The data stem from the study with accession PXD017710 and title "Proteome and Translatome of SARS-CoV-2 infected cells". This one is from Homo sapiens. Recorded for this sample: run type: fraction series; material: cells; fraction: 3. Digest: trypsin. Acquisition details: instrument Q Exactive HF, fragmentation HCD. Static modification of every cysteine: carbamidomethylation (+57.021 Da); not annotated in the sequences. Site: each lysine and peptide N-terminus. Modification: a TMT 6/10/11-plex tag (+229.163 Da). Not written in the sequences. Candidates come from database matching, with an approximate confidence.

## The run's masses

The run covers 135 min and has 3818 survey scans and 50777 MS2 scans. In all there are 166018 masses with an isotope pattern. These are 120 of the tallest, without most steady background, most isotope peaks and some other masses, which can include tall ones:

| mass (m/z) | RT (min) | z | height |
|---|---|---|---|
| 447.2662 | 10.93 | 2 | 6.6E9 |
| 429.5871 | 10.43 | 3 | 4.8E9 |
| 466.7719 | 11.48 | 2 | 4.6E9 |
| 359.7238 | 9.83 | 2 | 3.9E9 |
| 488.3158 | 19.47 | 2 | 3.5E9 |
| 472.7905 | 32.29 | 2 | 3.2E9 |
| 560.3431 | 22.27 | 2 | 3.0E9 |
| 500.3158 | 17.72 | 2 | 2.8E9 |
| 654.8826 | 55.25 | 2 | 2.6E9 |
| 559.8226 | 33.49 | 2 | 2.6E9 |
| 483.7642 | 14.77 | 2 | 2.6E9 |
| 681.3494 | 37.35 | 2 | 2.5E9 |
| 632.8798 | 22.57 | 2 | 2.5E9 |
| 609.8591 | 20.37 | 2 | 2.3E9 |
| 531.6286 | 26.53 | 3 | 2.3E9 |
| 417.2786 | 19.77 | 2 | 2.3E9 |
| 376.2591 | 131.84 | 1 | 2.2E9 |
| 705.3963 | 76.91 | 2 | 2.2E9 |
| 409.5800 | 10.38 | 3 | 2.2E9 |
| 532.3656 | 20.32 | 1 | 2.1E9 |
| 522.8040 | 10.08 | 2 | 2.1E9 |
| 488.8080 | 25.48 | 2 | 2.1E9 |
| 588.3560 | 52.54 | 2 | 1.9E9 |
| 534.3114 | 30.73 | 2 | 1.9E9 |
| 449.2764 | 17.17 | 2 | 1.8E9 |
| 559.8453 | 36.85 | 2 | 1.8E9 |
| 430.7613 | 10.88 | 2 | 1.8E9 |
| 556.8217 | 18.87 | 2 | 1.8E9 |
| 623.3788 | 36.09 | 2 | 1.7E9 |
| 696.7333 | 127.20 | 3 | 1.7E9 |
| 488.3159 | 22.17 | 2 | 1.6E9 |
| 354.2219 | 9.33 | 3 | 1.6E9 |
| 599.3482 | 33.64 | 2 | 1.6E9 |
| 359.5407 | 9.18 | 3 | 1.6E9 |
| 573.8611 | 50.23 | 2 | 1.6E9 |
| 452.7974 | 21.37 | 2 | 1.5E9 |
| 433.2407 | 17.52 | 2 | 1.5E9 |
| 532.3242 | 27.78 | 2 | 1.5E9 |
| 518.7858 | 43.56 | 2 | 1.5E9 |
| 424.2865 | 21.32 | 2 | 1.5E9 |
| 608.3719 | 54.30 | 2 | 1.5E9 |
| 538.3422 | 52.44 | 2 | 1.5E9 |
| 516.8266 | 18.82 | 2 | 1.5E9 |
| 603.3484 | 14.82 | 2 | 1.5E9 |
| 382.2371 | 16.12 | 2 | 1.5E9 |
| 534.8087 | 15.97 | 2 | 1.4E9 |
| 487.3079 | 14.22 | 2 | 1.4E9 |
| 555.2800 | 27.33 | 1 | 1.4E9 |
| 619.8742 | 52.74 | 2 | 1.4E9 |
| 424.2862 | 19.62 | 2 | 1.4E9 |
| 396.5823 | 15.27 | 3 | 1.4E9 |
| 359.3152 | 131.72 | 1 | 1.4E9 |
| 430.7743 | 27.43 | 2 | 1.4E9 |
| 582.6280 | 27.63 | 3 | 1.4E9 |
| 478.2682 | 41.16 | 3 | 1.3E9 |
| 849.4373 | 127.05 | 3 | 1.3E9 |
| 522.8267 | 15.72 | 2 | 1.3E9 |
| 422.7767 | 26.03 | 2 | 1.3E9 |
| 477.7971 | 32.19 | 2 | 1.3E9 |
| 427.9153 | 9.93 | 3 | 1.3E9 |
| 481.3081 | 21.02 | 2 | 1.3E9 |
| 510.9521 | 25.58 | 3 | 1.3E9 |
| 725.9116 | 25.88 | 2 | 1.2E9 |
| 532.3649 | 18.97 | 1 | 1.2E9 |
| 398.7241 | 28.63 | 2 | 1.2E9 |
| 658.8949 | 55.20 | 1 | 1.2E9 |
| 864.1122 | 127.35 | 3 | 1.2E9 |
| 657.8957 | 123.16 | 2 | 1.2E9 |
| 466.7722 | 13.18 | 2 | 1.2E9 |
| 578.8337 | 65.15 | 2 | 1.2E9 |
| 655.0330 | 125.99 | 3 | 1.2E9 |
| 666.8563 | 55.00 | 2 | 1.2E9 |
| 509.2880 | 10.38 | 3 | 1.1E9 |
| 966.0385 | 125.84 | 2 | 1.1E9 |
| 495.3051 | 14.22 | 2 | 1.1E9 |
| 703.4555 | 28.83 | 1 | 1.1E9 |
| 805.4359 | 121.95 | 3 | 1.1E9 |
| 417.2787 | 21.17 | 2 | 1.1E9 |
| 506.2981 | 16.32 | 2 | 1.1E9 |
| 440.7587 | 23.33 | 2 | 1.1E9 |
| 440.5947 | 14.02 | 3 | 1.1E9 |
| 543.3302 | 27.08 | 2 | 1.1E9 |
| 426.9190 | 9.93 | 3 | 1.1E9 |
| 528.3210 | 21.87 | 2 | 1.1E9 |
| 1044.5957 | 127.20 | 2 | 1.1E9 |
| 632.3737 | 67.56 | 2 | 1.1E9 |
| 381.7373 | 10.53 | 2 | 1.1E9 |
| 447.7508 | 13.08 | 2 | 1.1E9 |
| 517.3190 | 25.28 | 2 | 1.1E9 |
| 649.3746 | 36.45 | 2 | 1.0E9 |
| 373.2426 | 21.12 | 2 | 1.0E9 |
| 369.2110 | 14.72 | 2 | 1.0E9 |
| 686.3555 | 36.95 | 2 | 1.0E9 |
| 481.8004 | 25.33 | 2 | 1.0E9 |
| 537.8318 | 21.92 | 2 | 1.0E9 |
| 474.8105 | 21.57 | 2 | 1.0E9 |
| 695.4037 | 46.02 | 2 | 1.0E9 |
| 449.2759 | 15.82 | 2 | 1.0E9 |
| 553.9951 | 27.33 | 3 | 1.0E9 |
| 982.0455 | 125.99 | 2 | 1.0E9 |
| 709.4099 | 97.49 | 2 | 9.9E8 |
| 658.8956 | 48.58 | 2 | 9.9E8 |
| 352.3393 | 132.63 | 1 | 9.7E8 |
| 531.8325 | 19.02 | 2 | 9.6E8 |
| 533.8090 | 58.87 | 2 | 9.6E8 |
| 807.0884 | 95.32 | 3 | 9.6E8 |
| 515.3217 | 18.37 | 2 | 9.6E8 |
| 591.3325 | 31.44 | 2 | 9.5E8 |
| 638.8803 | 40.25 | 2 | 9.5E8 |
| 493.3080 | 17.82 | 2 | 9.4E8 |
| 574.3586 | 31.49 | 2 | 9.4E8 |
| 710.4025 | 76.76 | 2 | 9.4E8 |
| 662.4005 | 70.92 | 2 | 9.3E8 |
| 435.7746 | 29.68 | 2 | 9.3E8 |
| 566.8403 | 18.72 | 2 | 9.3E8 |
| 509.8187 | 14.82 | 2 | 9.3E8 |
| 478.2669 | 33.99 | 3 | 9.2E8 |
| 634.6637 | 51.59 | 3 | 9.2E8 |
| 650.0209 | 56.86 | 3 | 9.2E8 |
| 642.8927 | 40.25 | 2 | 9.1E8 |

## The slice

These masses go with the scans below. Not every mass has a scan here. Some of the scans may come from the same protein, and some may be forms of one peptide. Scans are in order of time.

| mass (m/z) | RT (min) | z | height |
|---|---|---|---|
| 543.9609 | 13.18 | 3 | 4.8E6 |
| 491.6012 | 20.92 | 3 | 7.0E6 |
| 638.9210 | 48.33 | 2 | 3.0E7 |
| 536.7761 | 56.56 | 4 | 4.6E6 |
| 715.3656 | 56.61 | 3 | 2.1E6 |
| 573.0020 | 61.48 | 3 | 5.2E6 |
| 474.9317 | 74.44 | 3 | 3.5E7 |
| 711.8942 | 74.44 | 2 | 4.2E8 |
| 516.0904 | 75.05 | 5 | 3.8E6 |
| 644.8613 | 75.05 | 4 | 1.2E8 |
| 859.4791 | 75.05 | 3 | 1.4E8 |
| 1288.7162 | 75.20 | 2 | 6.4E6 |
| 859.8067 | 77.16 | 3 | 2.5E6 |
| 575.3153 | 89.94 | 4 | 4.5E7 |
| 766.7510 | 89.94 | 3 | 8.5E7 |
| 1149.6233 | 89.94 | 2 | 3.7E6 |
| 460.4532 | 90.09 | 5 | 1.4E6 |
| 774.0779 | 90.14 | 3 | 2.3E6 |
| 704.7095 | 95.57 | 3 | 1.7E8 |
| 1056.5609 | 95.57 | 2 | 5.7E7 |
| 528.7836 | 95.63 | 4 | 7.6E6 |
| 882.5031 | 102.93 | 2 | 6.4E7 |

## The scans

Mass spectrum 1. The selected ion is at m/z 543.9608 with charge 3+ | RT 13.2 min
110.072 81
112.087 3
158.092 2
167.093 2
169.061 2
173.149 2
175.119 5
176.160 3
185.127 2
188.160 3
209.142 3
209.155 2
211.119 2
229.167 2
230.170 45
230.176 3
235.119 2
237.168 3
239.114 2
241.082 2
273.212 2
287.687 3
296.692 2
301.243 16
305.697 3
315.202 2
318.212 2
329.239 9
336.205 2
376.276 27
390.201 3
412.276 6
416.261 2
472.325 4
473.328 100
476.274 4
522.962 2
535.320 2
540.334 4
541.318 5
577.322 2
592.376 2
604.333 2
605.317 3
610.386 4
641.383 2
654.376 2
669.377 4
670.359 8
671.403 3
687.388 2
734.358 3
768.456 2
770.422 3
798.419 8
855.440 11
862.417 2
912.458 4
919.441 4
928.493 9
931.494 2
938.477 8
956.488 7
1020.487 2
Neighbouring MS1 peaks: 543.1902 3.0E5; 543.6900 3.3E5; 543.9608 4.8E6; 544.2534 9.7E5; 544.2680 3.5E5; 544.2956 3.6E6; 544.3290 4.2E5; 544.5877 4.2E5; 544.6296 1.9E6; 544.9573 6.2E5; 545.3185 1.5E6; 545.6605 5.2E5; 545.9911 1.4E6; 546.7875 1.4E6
Top candidate: VM(+15.99)Q(+0.98)EQGTHPK
Posterior probability: 0.90
From: Myosin-9 (MYH9, P35579)
Labelled peaks: 473.328 [y2+]; 110.072 [H immonium]; 230.170 [tag ion]; 376.276 [y1+]; 301.243 [a1+]; 855.440 [b6-CH4SO+]; 329.239 [b1+]; 798.419 [b5-CH4SO+]; 670.359 [b4-CH4SO+]; 956.488 [b7-CH4SO+]; 412.276 [b2-CH4SO+]; 541.318 [b3-CH4SO+]; 610.386 [y3+]; 919.441 [b6+]; 476.274 [b2+]; 237.168 [y2++]; 734.358 [b4+]; 605.317 [b3+]; 305.697 [y3++]; 768.456 [y5+]; 211.119 [internal TH-CO]; 239.114 [internal TH]; 1020.487 [b7+]; 592.376 [y3-H2O+]; 235.119 [internal HP]; 577.322 [a3+]; 862.417 [b5+]

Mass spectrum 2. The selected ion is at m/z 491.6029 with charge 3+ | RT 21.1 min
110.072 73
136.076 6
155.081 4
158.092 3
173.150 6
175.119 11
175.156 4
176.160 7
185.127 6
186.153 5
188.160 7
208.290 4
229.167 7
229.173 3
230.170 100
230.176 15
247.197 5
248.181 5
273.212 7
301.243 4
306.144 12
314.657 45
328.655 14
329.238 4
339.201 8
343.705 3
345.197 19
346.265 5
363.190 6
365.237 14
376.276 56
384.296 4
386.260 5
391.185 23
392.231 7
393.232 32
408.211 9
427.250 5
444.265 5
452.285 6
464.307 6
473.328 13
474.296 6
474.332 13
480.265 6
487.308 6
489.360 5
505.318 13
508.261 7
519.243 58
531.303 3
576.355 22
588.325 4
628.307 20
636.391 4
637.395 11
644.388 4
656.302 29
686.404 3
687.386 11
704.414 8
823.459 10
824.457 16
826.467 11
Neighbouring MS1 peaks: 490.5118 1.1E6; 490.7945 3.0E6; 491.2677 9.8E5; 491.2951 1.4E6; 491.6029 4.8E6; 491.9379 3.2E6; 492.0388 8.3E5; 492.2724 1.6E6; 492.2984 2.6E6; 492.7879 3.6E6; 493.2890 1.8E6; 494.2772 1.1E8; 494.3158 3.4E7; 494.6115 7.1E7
Top candidate: CQ(+0.98)HLQAEK
Posterior probability: 0.99
From: Myosin-9 (MYH9, P35579)
Labelled peaks: 230.170 [tag ion]; 110.072 [H immonium]; 519.243 [b2+]; 376.276 [y1+]; 656.302 [b3+]; 576.355 [y3+]; 628.307 [a3+]; 328.655 [b3++]; 505.318 [y2+]; 687.386 [y4-NH3+]; 704.414 [y4+]; 487.308 [y2-H2O+]; 686.404 [y4-H2O+]; 343.705 [y4-H2O++]

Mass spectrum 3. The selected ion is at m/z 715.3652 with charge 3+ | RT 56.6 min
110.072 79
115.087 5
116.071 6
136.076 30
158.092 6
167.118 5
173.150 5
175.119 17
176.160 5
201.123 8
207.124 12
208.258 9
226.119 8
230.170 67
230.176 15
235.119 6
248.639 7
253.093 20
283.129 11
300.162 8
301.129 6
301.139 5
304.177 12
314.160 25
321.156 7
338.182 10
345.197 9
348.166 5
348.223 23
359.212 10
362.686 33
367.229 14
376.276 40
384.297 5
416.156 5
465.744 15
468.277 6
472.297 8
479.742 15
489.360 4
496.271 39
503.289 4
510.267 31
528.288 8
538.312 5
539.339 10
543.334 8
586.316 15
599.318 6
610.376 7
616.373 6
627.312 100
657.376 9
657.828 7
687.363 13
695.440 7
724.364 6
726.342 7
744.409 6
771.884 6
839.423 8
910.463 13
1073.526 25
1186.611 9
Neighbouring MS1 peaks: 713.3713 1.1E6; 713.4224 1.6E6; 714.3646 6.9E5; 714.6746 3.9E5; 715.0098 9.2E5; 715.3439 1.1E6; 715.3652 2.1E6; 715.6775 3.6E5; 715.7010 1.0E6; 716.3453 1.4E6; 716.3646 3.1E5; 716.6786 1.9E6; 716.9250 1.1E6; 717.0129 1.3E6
Top candidate: HEMPPHIYAITDTAYR
Posterior probability: 0.99
From: Myosin-9 (MYH9, P35579)
Labelled peaks: 627.312 [b3+]; 110.072 [H immonium]; 230.170 [tag ion]; 496.271 [b2+]; 362.686 [b4++]; 510.267 [y4+]; 136.076 [Y immonium]; 1073.526 [y9+]; 314.160 [b3++]; 175.119 [y1+]; 479.742 [b6++]; 367.229 [b1+]; 910.463 [y8+]; 207.124 [internal PH-CO]; 338.182 [y2+]; 1186.611 [y10+]; 839.423 [y7+]; 321.156 [y2-NH3+]; 248.639 [b2++]; 726.342 [y6+]; 235.119 [internal PH]; 599.318 [a3+]; 724.364 [b4+]; 158.092 [y1-NH3+]; 468.277 [a2+]

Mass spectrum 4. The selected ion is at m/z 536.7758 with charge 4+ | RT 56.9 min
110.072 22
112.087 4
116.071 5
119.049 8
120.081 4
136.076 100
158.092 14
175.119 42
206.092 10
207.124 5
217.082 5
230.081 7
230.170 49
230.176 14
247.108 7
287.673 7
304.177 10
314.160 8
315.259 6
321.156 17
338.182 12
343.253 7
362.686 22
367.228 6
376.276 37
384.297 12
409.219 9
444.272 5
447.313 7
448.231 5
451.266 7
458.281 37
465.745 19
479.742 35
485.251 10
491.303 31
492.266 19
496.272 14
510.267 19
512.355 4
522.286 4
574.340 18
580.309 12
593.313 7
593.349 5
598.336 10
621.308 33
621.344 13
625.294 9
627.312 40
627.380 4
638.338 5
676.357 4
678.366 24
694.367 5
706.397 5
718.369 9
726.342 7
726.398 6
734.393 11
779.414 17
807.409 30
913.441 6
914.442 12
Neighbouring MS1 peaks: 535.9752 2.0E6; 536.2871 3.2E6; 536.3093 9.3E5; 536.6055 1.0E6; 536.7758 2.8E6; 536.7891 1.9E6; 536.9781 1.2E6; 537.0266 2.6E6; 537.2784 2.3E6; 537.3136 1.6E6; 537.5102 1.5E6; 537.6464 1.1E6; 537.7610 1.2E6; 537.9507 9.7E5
Same neutral mass as scan 3, at another charge and at about the same time. The peaks in common include that scan's b3+, b3++, b4++, b6++, y1+, y2+, y4+ and y6+.
Top candidate: HEMPPHIYAITDTAYR
Posterior probability: 0.99
From: Myosin-9 (MYH9, P35579)
Labelled peaks: 136.076 [Y immonium]; 230.170 [tag ion]; 175.119 [y1+]; 627.312 [b3+]; 479.742 [b6++]; 362.686 [b4++]; 110.072 [H immonium]; 510.267 [y4+]; 321.156 [y2-NH3+]; 496.272 [b2+]; 158.092 [y1-NH3+]; 338.182 [y2+]; 485.251 [internal HIYA]; 625.294 [y5+]; 409.219 [y3+]; 314.160 [b3++]; 726.342 [y6+]; 367.228 [b1+]; 217.082 [internal TD]; 112.087 [R-NH3 immonium]
Probable second peptide in the scan: IDYGEYM(+15.99)DK [z=3] - 376.276 [y1+]; 458.281 [b2+]; 491.303 [y2+]; 621.344 [b3+]; 638.338 [y3+]; 678.366 [b4+]; 807.409 [b5+]

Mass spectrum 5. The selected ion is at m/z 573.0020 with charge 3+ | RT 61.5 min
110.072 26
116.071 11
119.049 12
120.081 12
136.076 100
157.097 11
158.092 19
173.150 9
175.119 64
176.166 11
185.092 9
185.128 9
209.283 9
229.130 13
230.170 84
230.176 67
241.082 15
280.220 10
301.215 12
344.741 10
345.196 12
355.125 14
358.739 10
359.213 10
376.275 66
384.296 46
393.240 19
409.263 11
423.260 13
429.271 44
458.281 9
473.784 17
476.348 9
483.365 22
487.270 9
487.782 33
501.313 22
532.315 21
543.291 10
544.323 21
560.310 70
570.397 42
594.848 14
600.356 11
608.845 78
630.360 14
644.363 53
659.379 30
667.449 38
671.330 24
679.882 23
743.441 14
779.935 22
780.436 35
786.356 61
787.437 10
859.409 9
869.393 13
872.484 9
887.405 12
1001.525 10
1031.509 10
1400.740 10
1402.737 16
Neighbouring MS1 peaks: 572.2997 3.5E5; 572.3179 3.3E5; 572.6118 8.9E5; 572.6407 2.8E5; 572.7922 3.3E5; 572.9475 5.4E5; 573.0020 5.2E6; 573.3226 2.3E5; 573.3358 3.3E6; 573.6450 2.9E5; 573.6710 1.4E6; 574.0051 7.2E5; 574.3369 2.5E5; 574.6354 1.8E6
Top candidate: KEEELQ(+0.98)AALAR
Posterior probability: 0.99
From: Myosin-9 (MYH9, P35579) (or a close relative)
Labelled peaks: 230.170 [tag ion]; 608.845 [b6++]; 175.119 [y1+]; 644.363 [b7++]; 487.782 [b4++]; 679.882 [b8++]; 501.313 [y5+]; 544.323 [b5++]; 158.092 [y1-NH3+]; 630.360 [y6+]; 743.441 [y7+]; 229.130 [y2-NH3+]; 423.260 [b3++]; 1001.525 [y9+]; 358.739 [b2++]; 872.484 [y8+]

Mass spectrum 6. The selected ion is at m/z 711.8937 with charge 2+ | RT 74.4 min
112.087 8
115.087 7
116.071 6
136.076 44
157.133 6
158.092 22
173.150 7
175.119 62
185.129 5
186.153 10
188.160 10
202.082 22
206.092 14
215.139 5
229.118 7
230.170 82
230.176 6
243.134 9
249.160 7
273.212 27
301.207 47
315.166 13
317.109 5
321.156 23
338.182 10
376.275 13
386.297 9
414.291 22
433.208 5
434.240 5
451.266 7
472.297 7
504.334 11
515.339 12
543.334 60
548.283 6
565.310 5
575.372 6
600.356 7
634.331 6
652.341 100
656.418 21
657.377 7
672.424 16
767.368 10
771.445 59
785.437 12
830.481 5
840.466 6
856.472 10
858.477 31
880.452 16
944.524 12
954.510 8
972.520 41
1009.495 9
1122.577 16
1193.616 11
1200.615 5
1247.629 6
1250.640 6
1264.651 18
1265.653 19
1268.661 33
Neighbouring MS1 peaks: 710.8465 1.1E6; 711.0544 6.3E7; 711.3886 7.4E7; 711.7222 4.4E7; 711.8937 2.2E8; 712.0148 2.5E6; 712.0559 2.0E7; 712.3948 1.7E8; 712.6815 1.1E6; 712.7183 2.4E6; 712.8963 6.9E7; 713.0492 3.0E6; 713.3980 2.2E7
Top candidate: ALELDSNLYR
Posterior probability: 0.99
From: Myosin-9 (MYH9, P35579)
Labelled peaks: 652.341 [y5+]; 230.170 [tag ion]; 175.119 [y1+]; 543.334 [b3+]; 771.445 [b5+]; 301.207 [b1+]; 136.076 [Y immonium]; 972.520 [b7+]; 858.477 [b6+]; 273.212 [a1+]; 321.156 [y2-NH3+]; 414.291 [b2+]; 202.082 [internal SN]; 158.092 [y1-NH3+]; 656.418 [b4+]; 880.452 [y7+]; 1122.577 [y9+]; 315.166 [internal SNL]; 944.524 [a7+]; 515.339 [a3+]; 767.368 [y6+]; 338.182 [y2+]; 386.297 [a2+]; 243.134 [internal LE]; 1009.495 [y8+]; 954.510 [b7-H2O+]; 112.087 [R-NH3 immonium]; 451.266 [y3+]; 229.118 [internal LD]; 840.466 [b6-H2O+]; 634.331 [y5-H2O+]; 548.283 [y4-NH3+]; 317.109 [internal DSN]; 830.481 [a6+]; 434.240 [y3-NH3+]; 215.139 [internal LE-CO]; 565.310 [y4+]
Probable second peptide in the scan: LEQGQAIDDLM(+15.99)PAQK [z=3] - 376.275 [y1+]; 472.297 [b2+]; 504.334 [y2+]; 575.372 [y3+]; 600.356 [b3+]; 657.377 [b4+]; 672.424 [y4+]; 785.437 [b5+]; 856.472 [b6+]

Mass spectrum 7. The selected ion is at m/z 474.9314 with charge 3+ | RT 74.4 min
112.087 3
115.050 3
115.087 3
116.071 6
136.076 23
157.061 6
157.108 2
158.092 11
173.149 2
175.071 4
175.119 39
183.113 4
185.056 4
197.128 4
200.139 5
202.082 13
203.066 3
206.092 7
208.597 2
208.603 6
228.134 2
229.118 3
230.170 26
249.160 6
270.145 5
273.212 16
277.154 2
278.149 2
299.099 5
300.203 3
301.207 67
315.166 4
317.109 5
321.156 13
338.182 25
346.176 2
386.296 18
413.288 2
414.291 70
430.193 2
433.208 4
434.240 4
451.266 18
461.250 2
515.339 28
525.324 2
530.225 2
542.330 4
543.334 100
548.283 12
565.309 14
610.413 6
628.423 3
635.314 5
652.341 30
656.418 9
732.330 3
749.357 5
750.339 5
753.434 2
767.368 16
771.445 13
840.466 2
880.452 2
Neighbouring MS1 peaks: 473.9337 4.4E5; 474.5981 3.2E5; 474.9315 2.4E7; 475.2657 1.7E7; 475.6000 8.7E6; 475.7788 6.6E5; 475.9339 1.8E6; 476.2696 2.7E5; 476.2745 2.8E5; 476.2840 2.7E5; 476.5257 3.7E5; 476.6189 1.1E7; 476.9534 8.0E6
Same neutral mass as scan 6, in a different charge state and at about the same time. Recurring here: that scan's b5+, y1+, y2+, y3+, y4+, y5+, y6+ and y7+.
Top candidate: ALELDSNLYR
Posterior probability: 0.99
From: Myosin-9 (MYH9, P35579)
Labelled peaks: 543.334 [b3+]; 414.291 [b2+]; 301.207 [b1+]; 175.119 [y1+]; 652.341 [y5+]; 515.339 [a3+]; 230.170 [tag ion]; 338.182 [y2+]; 136.076 [Y immonium]; 451.266 [y3+]; 386.296 [a2+]; 273.212 [a1+]; 767.368 [y6+]; 565.309 [y4+]; 771.445 [b5+]; 321.156 [y2-NH3+]; 202.082 [internal SN]; 548.283 [y4-NH3+]; 158.092 [y1-NH3+]; 656.418 [b4+]; 249.160 [internal LY-CO]; 317.109 [internal DSN]; 299.099 [internal DSN-H2O]; 635.314 [y5-NH3+]; 200.139 [internal NL-CO]; 749.357 [y6-H2O+]; 750.339 [y6-NH3+]; 185.056 [internal DS-H2O]; 175.071 [internal DS-CO]; 315.166 [internal SNL]; 434.240 [y3-NH3+]; 229.118 [internal LD]; 628.423 [a4+]; 203.066 [internal DS]; 112.087 [R-NH3 immonium]; 753.434 [b5-H2O+]; 525.324 [b3-H2O+]; 157.108 [y1-H2O+]; 430.193 [internal LDSN]; 277.154 [internal LY]; 840.466 [b6-H2O+]; 228.134 [internal NL]; 880.452 [y7+]

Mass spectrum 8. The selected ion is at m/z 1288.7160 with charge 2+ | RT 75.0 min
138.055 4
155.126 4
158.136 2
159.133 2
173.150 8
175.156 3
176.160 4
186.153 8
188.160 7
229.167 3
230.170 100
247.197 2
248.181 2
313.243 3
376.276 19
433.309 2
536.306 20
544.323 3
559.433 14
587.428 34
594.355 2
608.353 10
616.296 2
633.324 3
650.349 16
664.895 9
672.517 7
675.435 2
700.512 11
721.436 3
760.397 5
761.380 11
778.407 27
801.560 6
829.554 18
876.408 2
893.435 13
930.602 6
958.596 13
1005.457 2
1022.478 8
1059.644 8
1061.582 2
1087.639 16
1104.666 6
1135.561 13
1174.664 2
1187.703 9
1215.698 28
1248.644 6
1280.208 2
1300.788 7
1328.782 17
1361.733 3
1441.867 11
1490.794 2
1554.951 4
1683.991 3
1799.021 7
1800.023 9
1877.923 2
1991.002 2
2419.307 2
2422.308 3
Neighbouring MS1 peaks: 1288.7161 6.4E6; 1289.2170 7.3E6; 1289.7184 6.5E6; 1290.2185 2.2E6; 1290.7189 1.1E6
Top candidate: KLEEEQIILEDQNCK
Posterior probability: 0.99
From: Myosin-9 (MYH9, P35579)
Labelled peaks: 230.170 [tag ion]; 587.428 [b1+]; 1215.698 [b6+]; 778.407 [y4+]; 536.306 [y2+]; 376.276 [y1+]; 829.554 [b3+]; 1328.782 [b7+]; 650.349 [y3+]; 1087.639 [b5+]; 559.433 [a1+]; 958.596 [b4+]; 1135.561 [y7+]; 893.435 [y5+]; 761.380 [y4-NH3+]; 700.512 [b2+]; 1441.867 [b8+]; 664.895 [b7++]; 1187.703 [a6+]; 1800.023 [b11+ isotope]; 1022.478 [y6+]; 1059.644 [a5+]; 672.517 [a2+]; 1799.021 [b11+]; 1300.788 [a7+]; 1248.644 [y8+]; 930.602 [a4+]; 801.560 [a3+]; 760.397 [y4-H2O+]; 1554.951 [b9+]; 721.436 [b8++]; 633.324 [y3-NH3+]; 1361.733 [y9+]; 1683.991 [b10+]; 1280.208 [p-NH3++]; 1005.457 [y6-NH3+]; 876.408 [y5-NH3+]

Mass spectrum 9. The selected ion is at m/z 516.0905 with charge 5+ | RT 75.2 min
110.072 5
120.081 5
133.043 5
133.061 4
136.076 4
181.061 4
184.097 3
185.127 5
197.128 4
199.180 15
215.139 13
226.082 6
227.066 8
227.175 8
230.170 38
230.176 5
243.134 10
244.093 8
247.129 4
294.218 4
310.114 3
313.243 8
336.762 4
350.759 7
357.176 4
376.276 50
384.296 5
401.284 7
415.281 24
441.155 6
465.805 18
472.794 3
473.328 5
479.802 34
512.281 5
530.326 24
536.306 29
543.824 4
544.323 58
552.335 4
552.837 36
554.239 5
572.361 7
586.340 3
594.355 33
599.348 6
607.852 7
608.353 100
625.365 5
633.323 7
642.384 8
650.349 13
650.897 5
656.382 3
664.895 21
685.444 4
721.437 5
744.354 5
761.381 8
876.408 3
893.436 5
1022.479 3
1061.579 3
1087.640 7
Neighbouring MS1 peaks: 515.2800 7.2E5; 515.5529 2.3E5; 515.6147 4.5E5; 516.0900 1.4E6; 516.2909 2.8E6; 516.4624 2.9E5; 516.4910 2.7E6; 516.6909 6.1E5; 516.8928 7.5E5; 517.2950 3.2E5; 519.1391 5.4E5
The same neutral mass as scan 8, at another charge and at about the same time. The peaks in common include that scan's b5+, b7++, b8++, y1+, y2+, y3+, y5+ and y6+.
Top candidate: KLEEEQIILEDQNCK
Posterior probability: 0.99
From: Myosin-9 (MYH9, P35579)
Labelled peaks: 608.353 [b6++]; 544.323 [b5++]; 376.276 [y1+]; 230.170 [tag ion]; 479.802 [b4++]; 536.306 [y2+]; 415.281 [b3++]; 664.895 [b7++]; 199.180 [internal II-CO]; 650.349 [y3+]; 215.139 [internal LE-CO]; 243.134 [internal LE]; 761.381 [y4-NH3+]; 227.175 [internal II]; 244.093 [internal DQ]; 350.759 [b2++]; 633.323 [y3-NH3+]; 1087.640 [b5+]; 599.348 [b6-H2O++]; 133.043 [C(cam) immonium]; 893.436 [y5+]; 721.437 [b8++]; 294.218 [b1++]; 876.408 [y5-NH3+]; 1022.479 [y6+]; 656.382 [b7-NH3++]

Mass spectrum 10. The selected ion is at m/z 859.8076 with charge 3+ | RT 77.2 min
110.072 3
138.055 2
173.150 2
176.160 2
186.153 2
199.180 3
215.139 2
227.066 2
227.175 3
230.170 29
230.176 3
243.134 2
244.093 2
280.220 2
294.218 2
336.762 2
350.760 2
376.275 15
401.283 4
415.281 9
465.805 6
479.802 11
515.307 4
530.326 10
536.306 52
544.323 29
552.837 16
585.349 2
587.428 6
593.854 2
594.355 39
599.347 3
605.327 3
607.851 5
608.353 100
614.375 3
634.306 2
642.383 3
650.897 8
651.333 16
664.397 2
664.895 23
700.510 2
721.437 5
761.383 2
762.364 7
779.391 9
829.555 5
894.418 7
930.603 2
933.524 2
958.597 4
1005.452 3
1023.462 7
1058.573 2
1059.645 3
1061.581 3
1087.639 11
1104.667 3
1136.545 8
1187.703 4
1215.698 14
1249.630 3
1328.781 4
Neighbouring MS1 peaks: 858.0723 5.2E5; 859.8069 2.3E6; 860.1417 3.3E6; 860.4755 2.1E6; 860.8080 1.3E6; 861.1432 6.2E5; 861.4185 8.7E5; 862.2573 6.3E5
Relative to scan 8, the neutral mass is about 0.98 Da heavier. The peaks in common include that scan's b4+, b5+, b6+, b7+, b7++, b8++, y1+ and y2+. Shifted by that mass: scan 8's y3+ to 651.333, y4+ to 779.391, y5+ to 894.418, y6+ to 1023.462, y7+ to 1136.545.
Top candidate: KLEEEQIILEDQN(+0.98)CK
Posterior probability: 0.99
From: Myosin-9 (MYH9, P35579)
Labelled peaks: 608.353 [b6++]; 536.306 [y2+]; 544.323 [b5++]; 230.170 [tag ion]; 664.895 [b7++]; 651.333 [y3+]; 376.275 [y1+]; 1215.698 [b6+]; 1087.639 [b5+]; 479.802 [b4++]; 415.281 [b3++]; 779.391 [y4+]; 1136.545 [y7+]; 894.418 [y5+]; 1023.462 [y6+]; 762.364 [y4-NH3+]; 587.428 [b1+]; 721.437 [b8++]; 829.555 [b3+]; 958.597 [b4+]; 1328.781 [b7+]; 1187.703 [a6+]; 199.180 [internal II-CO]; 599.347 [b6-H2O++]; 1059.645 [a5+]; 1249.630 [y8+]; 227.175 [internal II]; 1005.452 [y6-H2O+]; 244.093 [internal DQ]; 243.134 [internal LE]; 634.306 [y3-NH3+]; 761.383 [y4-H2O+]; 215.139 [internal LE-CO]; 700.510 [b2+]; 294.218 [b1++]; 350.760 [b2++]; 930.603 [a4+]

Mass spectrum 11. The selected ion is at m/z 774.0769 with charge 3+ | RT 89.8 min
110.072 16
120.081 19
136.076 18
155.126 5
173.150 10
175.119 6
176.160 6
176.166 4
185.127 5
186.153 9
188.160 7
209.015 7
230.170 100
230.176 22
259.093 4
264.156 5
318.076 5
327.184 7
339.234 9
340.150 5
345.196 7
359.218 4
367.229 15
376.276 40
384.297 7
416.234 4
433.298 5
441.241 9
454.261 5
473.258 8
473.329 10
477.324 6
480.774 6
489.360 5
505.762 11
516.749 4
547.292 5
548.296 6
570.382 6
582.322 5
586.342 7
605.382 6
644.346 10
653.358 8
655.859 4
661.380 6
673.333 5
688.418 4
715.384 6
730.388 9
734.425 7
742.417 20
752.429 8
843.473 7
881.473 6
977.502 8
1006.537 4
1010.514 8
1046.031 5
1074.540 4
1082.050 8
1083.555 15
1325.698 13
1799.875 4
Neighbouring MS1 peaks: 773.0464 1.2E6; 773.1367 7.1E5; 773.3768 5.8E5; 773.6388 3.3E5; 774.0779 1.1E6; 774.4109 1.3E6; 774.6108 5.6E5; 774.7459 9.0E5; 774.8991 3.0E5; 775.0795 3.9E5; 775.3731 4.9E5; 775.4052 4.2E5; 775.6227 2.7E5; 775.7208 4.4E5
Top candidate: HSQAVEELAEQLEQTK + a sodium ion in place of a proton (+21.982 Da) (site open)
Posterior probability: 0.90
From: Myosin-9 (MYH9, P35579)
Labelled peaks: 230.170 [tag ion]; 376.276 [y1+]; 110.072 [H immonium]; 367.229 [b1+]; 505.762 [b7++]; 339.234 [a1+]; 441.241 [b6++]; 653.358 [b4+]; 977.502 [y15++]; 1010.514 [b7+]; 752.429 [b5+]; 327.184 [b4++]; 734.425 [y4+]; 881.473 [b6+]; 605.382 [y3+]; 477.324 [y2+]; 454.261 [b2+]; 673.333 [b10++]; 582.322 [b3+]; 655.859 [y9++]

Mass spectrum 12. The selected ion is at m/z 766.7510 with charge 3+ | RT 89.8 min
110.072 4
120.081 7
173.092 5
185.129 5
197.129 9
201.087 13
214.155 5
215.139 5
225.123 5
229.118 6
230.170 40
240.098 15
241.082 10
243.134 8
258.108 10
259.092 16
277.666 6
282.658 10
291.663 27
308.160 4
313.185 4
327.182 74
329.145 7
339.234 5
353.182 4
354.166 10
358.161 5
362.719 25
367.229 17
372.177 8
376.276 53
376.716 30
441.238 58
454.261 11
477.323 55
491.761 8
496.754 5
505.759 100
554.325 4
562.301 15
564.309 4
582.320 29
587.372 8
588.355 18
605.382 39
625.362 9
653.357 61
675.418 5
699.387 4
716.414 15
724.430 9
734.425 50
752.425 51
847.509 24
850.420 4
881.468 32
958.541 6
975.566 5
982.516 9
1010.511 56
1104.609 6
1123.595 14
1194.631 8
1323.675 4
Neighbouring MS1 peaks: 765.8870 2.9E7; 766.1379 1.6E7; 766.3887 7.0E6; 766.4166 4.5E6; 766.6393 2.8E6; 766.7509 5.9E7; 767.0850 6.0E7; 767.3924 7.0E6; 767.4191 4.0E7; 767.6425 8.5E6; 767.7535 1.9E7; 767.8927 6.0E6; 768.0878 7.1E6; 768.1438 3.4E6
Against scan 11, the neutral mass is about 21.98 Da lighter. Shared peaks include that scan's b6+, b6++, b7+, b7++, y1+, y2+, y3+ and y4+.
Top candidate: HSQAVEELAEQLEQTK
Posterior probability: 0.99
From: Myosin-9 (MYH9, P35579)
Labelled peaks: 505.759 [b7++]; 327.182 [b4++]; 653.357 [b4+]; 441.238 [b6++]; 1010.511 [b7+]; 477.323 [y2+]; 376.276 [y1+]; 752.425 [b5+]; 734.425 [y4+]; 230.170 [tag ion]; 605.382 [y3+]; 881.468 [b6+]; 376.716 [b5++]; 582.320 [b3+]; 291.663 [b3++]; 847.509 [y5+]; 588.355 [y3-NH3+]; 367.229 [b1+]; 259.092 [internal EE]; 240.098 [internal EQ-H2O]; 562.301 [b8++]; 716.414 [y4-H2O+]; 1123.595 [b8+]; 201.087 [internal AE]; 454.261 [b2+]; 258.108 [internal EQ]; 241.082 [internal EE-H2O]; 282.658 [b3-H2O++]; 354.166 [internal EEL-H2O]; 724.430 [a5+]; 625.362 [a4+]; 982.516 [a7+]; 1194.631 [b9+]; 587.372 [y3-H2O+]; 372.177 [internal EEL]; 243.134 [internal EL]; 329.145 [internal AEQ]; 1104.609 [y7+]; 958.541 [y6-NH3+]; 229.118 [internal VE]; 496.754 [b7-H2O++]; 173.092 [internal AE-CO]; 975.566 [y6+]; 215.139 [internal EL-CO]; 358.161 [internal VEE]; 185.129 [internal LA]; 225.123 [internal EL-H2O]; 339.234 [a1+]; 110.072 [H immonium]; 1323.675 [b10+]; 554.325 [a3+]; 564.309 [b3-H2O+]

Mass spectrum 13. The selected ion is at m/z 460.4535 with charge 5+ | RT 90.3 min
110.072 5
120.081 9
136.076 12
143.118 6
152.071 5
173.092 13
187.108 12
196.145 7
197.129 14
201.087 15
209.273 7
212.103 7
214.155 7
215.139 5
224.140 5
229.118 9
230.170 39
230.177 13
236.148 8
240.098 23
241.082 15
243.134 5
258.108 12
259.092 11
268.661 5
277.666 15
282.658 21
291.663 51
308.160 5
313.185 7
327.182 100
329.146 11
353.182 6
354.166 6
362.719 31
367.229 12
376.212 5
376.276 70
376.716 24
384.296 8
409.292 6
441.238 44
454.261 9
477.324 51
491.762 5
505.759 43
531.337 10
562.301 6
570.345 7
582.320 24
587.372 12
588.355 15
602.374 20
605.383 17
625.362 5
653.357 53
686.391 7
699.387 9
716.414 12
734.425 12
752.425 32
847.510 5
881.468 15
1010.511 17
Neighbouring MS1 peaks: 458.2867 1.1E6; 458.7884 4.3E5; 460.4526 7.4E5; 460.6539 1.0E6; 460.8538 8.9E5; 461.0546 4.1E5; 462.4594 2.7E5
The same neutral mass as scan 12, in a different charge state and at about the same time. The peaks in common include scan 12's b7+, b7++, b8++, y1+, y2+, y3+, y4+ and y5+.
Top candidate: HSQAVEELAEQLEQTK
Posterior probability: 0.99
From: Myosin-9 (MYH9, P35579)
Labelled peaks: 327.182 [b4++]; 376.276 [y1+]; 653.357 [b4+]; 477.324 [y2+]; 291.663 [b3++]; 441.238 [b6++]; 505.759 [b7++]; 230.170 [tag ion]; 752.425 [b5+]; 582.320 [b3+]; 376.716 [b5++]; 240.098 [internal EQ-H2O]; 282.658 [b3-H2O++]; 605.383 [y3+]; 1010.511 [b7+]; 881.468 [b6+]; 588.355 [y3-NH3+]; 201.087 [internal AE]; 241.082 [internal EE-H2O]; 173.092 [internal AE-CO]; 734.425 [y4+]; 716.414 [y4-H2O+]; 587.372 [y3-H2O+]; 367.229 [b1+]; 258.108 [internal EQ]; 259.092 [internal EE]; 329.146 [internal AEQ]; 454.261 [b2+]; 229.118 [internal VE]; 562.301 [b8++]; 243.134 [internal EL]; 110.072 [H immonium]; 625.362 [a4+]; 215.139 [internal EL-CO]; 847.510 [y5+]

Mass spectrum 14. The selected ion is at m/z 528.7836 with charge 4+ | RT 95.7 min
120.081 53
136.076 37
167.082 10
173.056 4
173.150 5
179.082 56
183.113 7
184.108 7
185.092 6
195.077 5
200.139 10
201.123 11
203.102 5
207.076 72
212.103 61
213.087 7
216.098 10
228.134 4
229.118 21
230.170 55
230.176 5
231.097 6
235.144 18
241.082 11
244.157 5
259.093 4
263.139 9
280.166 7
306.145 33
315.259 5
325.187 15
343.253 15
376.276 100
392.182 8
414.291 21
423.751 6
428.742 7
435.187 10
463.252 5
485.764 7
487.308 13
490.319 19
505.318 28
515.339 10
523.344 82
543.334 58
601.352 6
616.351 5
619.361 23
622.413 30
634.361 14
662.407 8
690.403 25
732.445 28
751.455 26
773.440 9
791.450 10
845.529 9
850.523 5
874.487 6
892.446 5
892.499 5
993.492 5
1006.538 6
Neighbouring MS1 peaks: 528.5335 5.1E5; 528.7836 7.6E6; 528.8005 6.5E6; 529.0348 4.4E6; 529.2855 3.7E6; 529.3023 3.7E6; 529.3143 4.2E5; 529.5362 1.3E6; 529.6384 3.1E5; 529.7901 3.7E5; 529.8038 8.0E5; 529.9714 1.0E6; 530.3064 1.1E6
Top candidate: IAEFTTNLTEEEEK
Posterior probability: 0.99
From: Myosin-9 (MYH9, P35579)
Labelled peaks: 376.276 [y1+]; 543.334 [b3+]; 230.170 [tag ion]; 120.081 [F immonium]; 505.318 [y2+]; 690.403 [b4+]; 414.291 [b2+]; 343.253 [b1+]; 634.361 [y3+]; 487.308 [y2-H2O+]; 515.339 [a3+]; 791.450 [b5+]; 773.440 [b5-H2O+]; 662.407 [a4+]; 1006.538 [b7+]; 874.487 [b6-H2O+]; 616.351 [y3-H2O+]; 993.492 [y6+]; 244.157 [y2-H2O++]; 315.259 [a1+]; 892.446 [y5+]; 892.499 [b6+]

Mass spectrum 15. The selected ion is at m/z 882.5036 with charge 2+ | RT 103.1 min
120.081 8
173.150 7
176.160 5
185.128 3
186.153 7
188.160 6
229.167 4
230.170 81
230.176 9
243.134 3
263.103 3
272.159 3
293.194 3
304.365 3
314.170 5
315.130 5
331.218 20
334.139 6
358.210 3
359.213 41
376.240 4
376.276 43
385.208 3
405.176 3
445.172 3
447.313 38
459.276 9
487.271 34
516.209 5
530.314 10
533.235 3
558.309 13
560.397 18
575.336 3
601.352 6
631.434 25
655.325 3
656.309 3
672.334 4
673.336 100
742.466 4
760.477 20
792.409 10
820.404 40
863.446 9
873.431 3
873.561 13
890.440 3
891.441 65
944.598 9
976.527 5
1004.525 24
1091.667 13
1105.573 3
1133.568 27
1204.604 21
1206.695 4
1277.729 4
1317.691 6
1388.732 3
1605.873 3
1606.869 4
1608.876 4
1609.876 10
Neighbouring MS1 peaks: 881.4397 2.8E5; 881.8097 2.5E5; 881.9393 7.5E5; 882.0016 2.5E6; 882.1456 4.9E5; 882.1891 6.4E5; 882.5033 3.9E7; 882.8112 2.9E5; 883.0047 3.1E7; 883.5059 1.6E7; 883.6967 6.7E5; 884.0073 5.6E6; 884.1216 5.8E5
Top candidate: EQADFALEALAK
Posterior probability: 0.50
Could also be: EQADFAIEALAK [0.50]
Mass alone cannot separate the I and L versions.
From: Myosin-9 (MYH9, P35579) (or a close relative)
Labelled peaks (first sequence): 673.336 [b4+]; 230.170 [tag ion]; 891.441 [b6+]; 376.276 [y1+]; 359.213 [b1+]; 820.404 [b5+]; 447.313 [y2+]; 487.271 [b2+]; 1133.568 [b8+]; 631.434 [y4+]; 1004.525 [b7+]; 1204.604 [b9+]; 331.218 [a1+]; 760.477 [y5+]; 560.397 [y3+]; 558.309 [b3+]; 873.561 [y6+]; 1091.667 [y8+]; 792.409 [a5+]; 530.314 [a3+]; 459.276 [a2+]; 863.446 [a6+]; 944.598 [y7+]; 120.081 [F immonium]; 1317.691 [b10+]; 334.139 [internal ADF]; 314.170 [internal ALE]; 976.527 [a7+]; 315.130 [internal QAD]; 742.466 [y5-H2O+]; 1206.695 [y9+]; 1277.729 [y10+]; 656.309 [b4-NH3+]; 1388.732 [b11+]; 385.208 [internal ALEA]; 405.176 [internal ADFA]; 185.128 [internal AL]; 873.431 [b6-H2O+]; 243.134 [internal LE]; 1105.573 [a8+]; 655.325 [b4-H2O+]; 263.103 [internal DF]

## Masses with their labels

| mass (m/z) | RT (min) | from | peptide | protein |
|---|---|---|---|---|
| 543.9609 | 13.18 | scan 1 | VM(+15.99)Q(+0.98)EQGTHPK | MYH9 |
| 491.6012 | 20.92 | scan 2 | CQ(+0.98)HLQAEK | MYH9 |
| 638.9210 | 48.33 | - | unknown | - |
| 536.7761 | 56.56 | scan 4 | HEMPPHIYAITDTAYR | MYH9 |
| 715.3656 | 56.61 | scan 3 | HEMPPHIYAITDTAYR | MYH9 |
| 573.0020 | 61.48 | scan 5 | KEEELQ(+0.98)AALAR | MYH9 (or a close relative) |
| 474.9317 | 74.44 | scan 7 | ALELDSNLYR | MYH9 |
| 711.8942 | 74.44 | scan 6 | ALELDSNLYR | MYH9 |
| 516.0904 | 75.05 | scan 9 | KLEEEQIILEDQNCK | MYH9 |
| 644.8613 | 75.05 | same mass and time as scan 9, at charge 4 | KLEEEQIILEDQNCK | MYH9 |
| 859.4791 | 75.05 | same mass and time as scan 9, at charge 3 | KLEEEQIILEDQNCK | MYH9 |
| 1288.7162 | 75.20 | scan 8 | KLEEEQIILEDQNCK | MYH9 |
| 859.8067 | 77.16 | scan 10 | KLEEEQIILEDQN(+0.98)CK | MYH9 |
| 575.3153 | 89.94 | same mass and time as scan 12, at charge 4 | HSQAVEELAEQLEQTK | MYH9 |
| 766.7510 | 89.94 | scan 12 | HSQAVEELAEQLEQTK | MYH9 |
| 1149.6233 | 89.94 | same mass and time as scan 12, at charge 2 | HSQAVEELAEQLEQTK | MYH9 |
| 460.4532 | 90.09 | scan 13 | HSQAVEELAEQLEQTK | MYH9 |
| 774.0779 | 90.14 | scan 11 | HSQAVEELAEQLEQTK, carrying a sodium ion in place of a proton (+21.982 Da) at an undetermined site | MYH9 |
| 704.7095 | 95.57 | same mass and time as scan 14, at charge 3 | IAEFTTNLTEEEEK | MYH9 |
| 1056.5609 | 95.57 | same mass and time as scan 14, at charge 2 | IAEFTTNLTEEEEK | MYH9 |
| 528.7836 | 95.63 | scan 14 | IAEFTTNLTEEEEK | MYH9 |
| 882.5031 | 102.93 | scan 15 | EQADFALEALAK (I or L uncertain) | MYH9 (or a close relative) |

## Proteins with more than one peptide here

- Scans 1, 2, 3, 4, 5, 6, 7, 8, 9, 10, 11, 12, 13, 14 and 15: 9 peptides of Myosin-9 (MYH9, P35579). These scans cover residues 144-159, 408-419, 546-555, 746-755, 931-938, 975-989, 1001-1014, 1081-1091 and 1194-1209 of its 1960 residues. 2 of the peptides could also come from a close relative.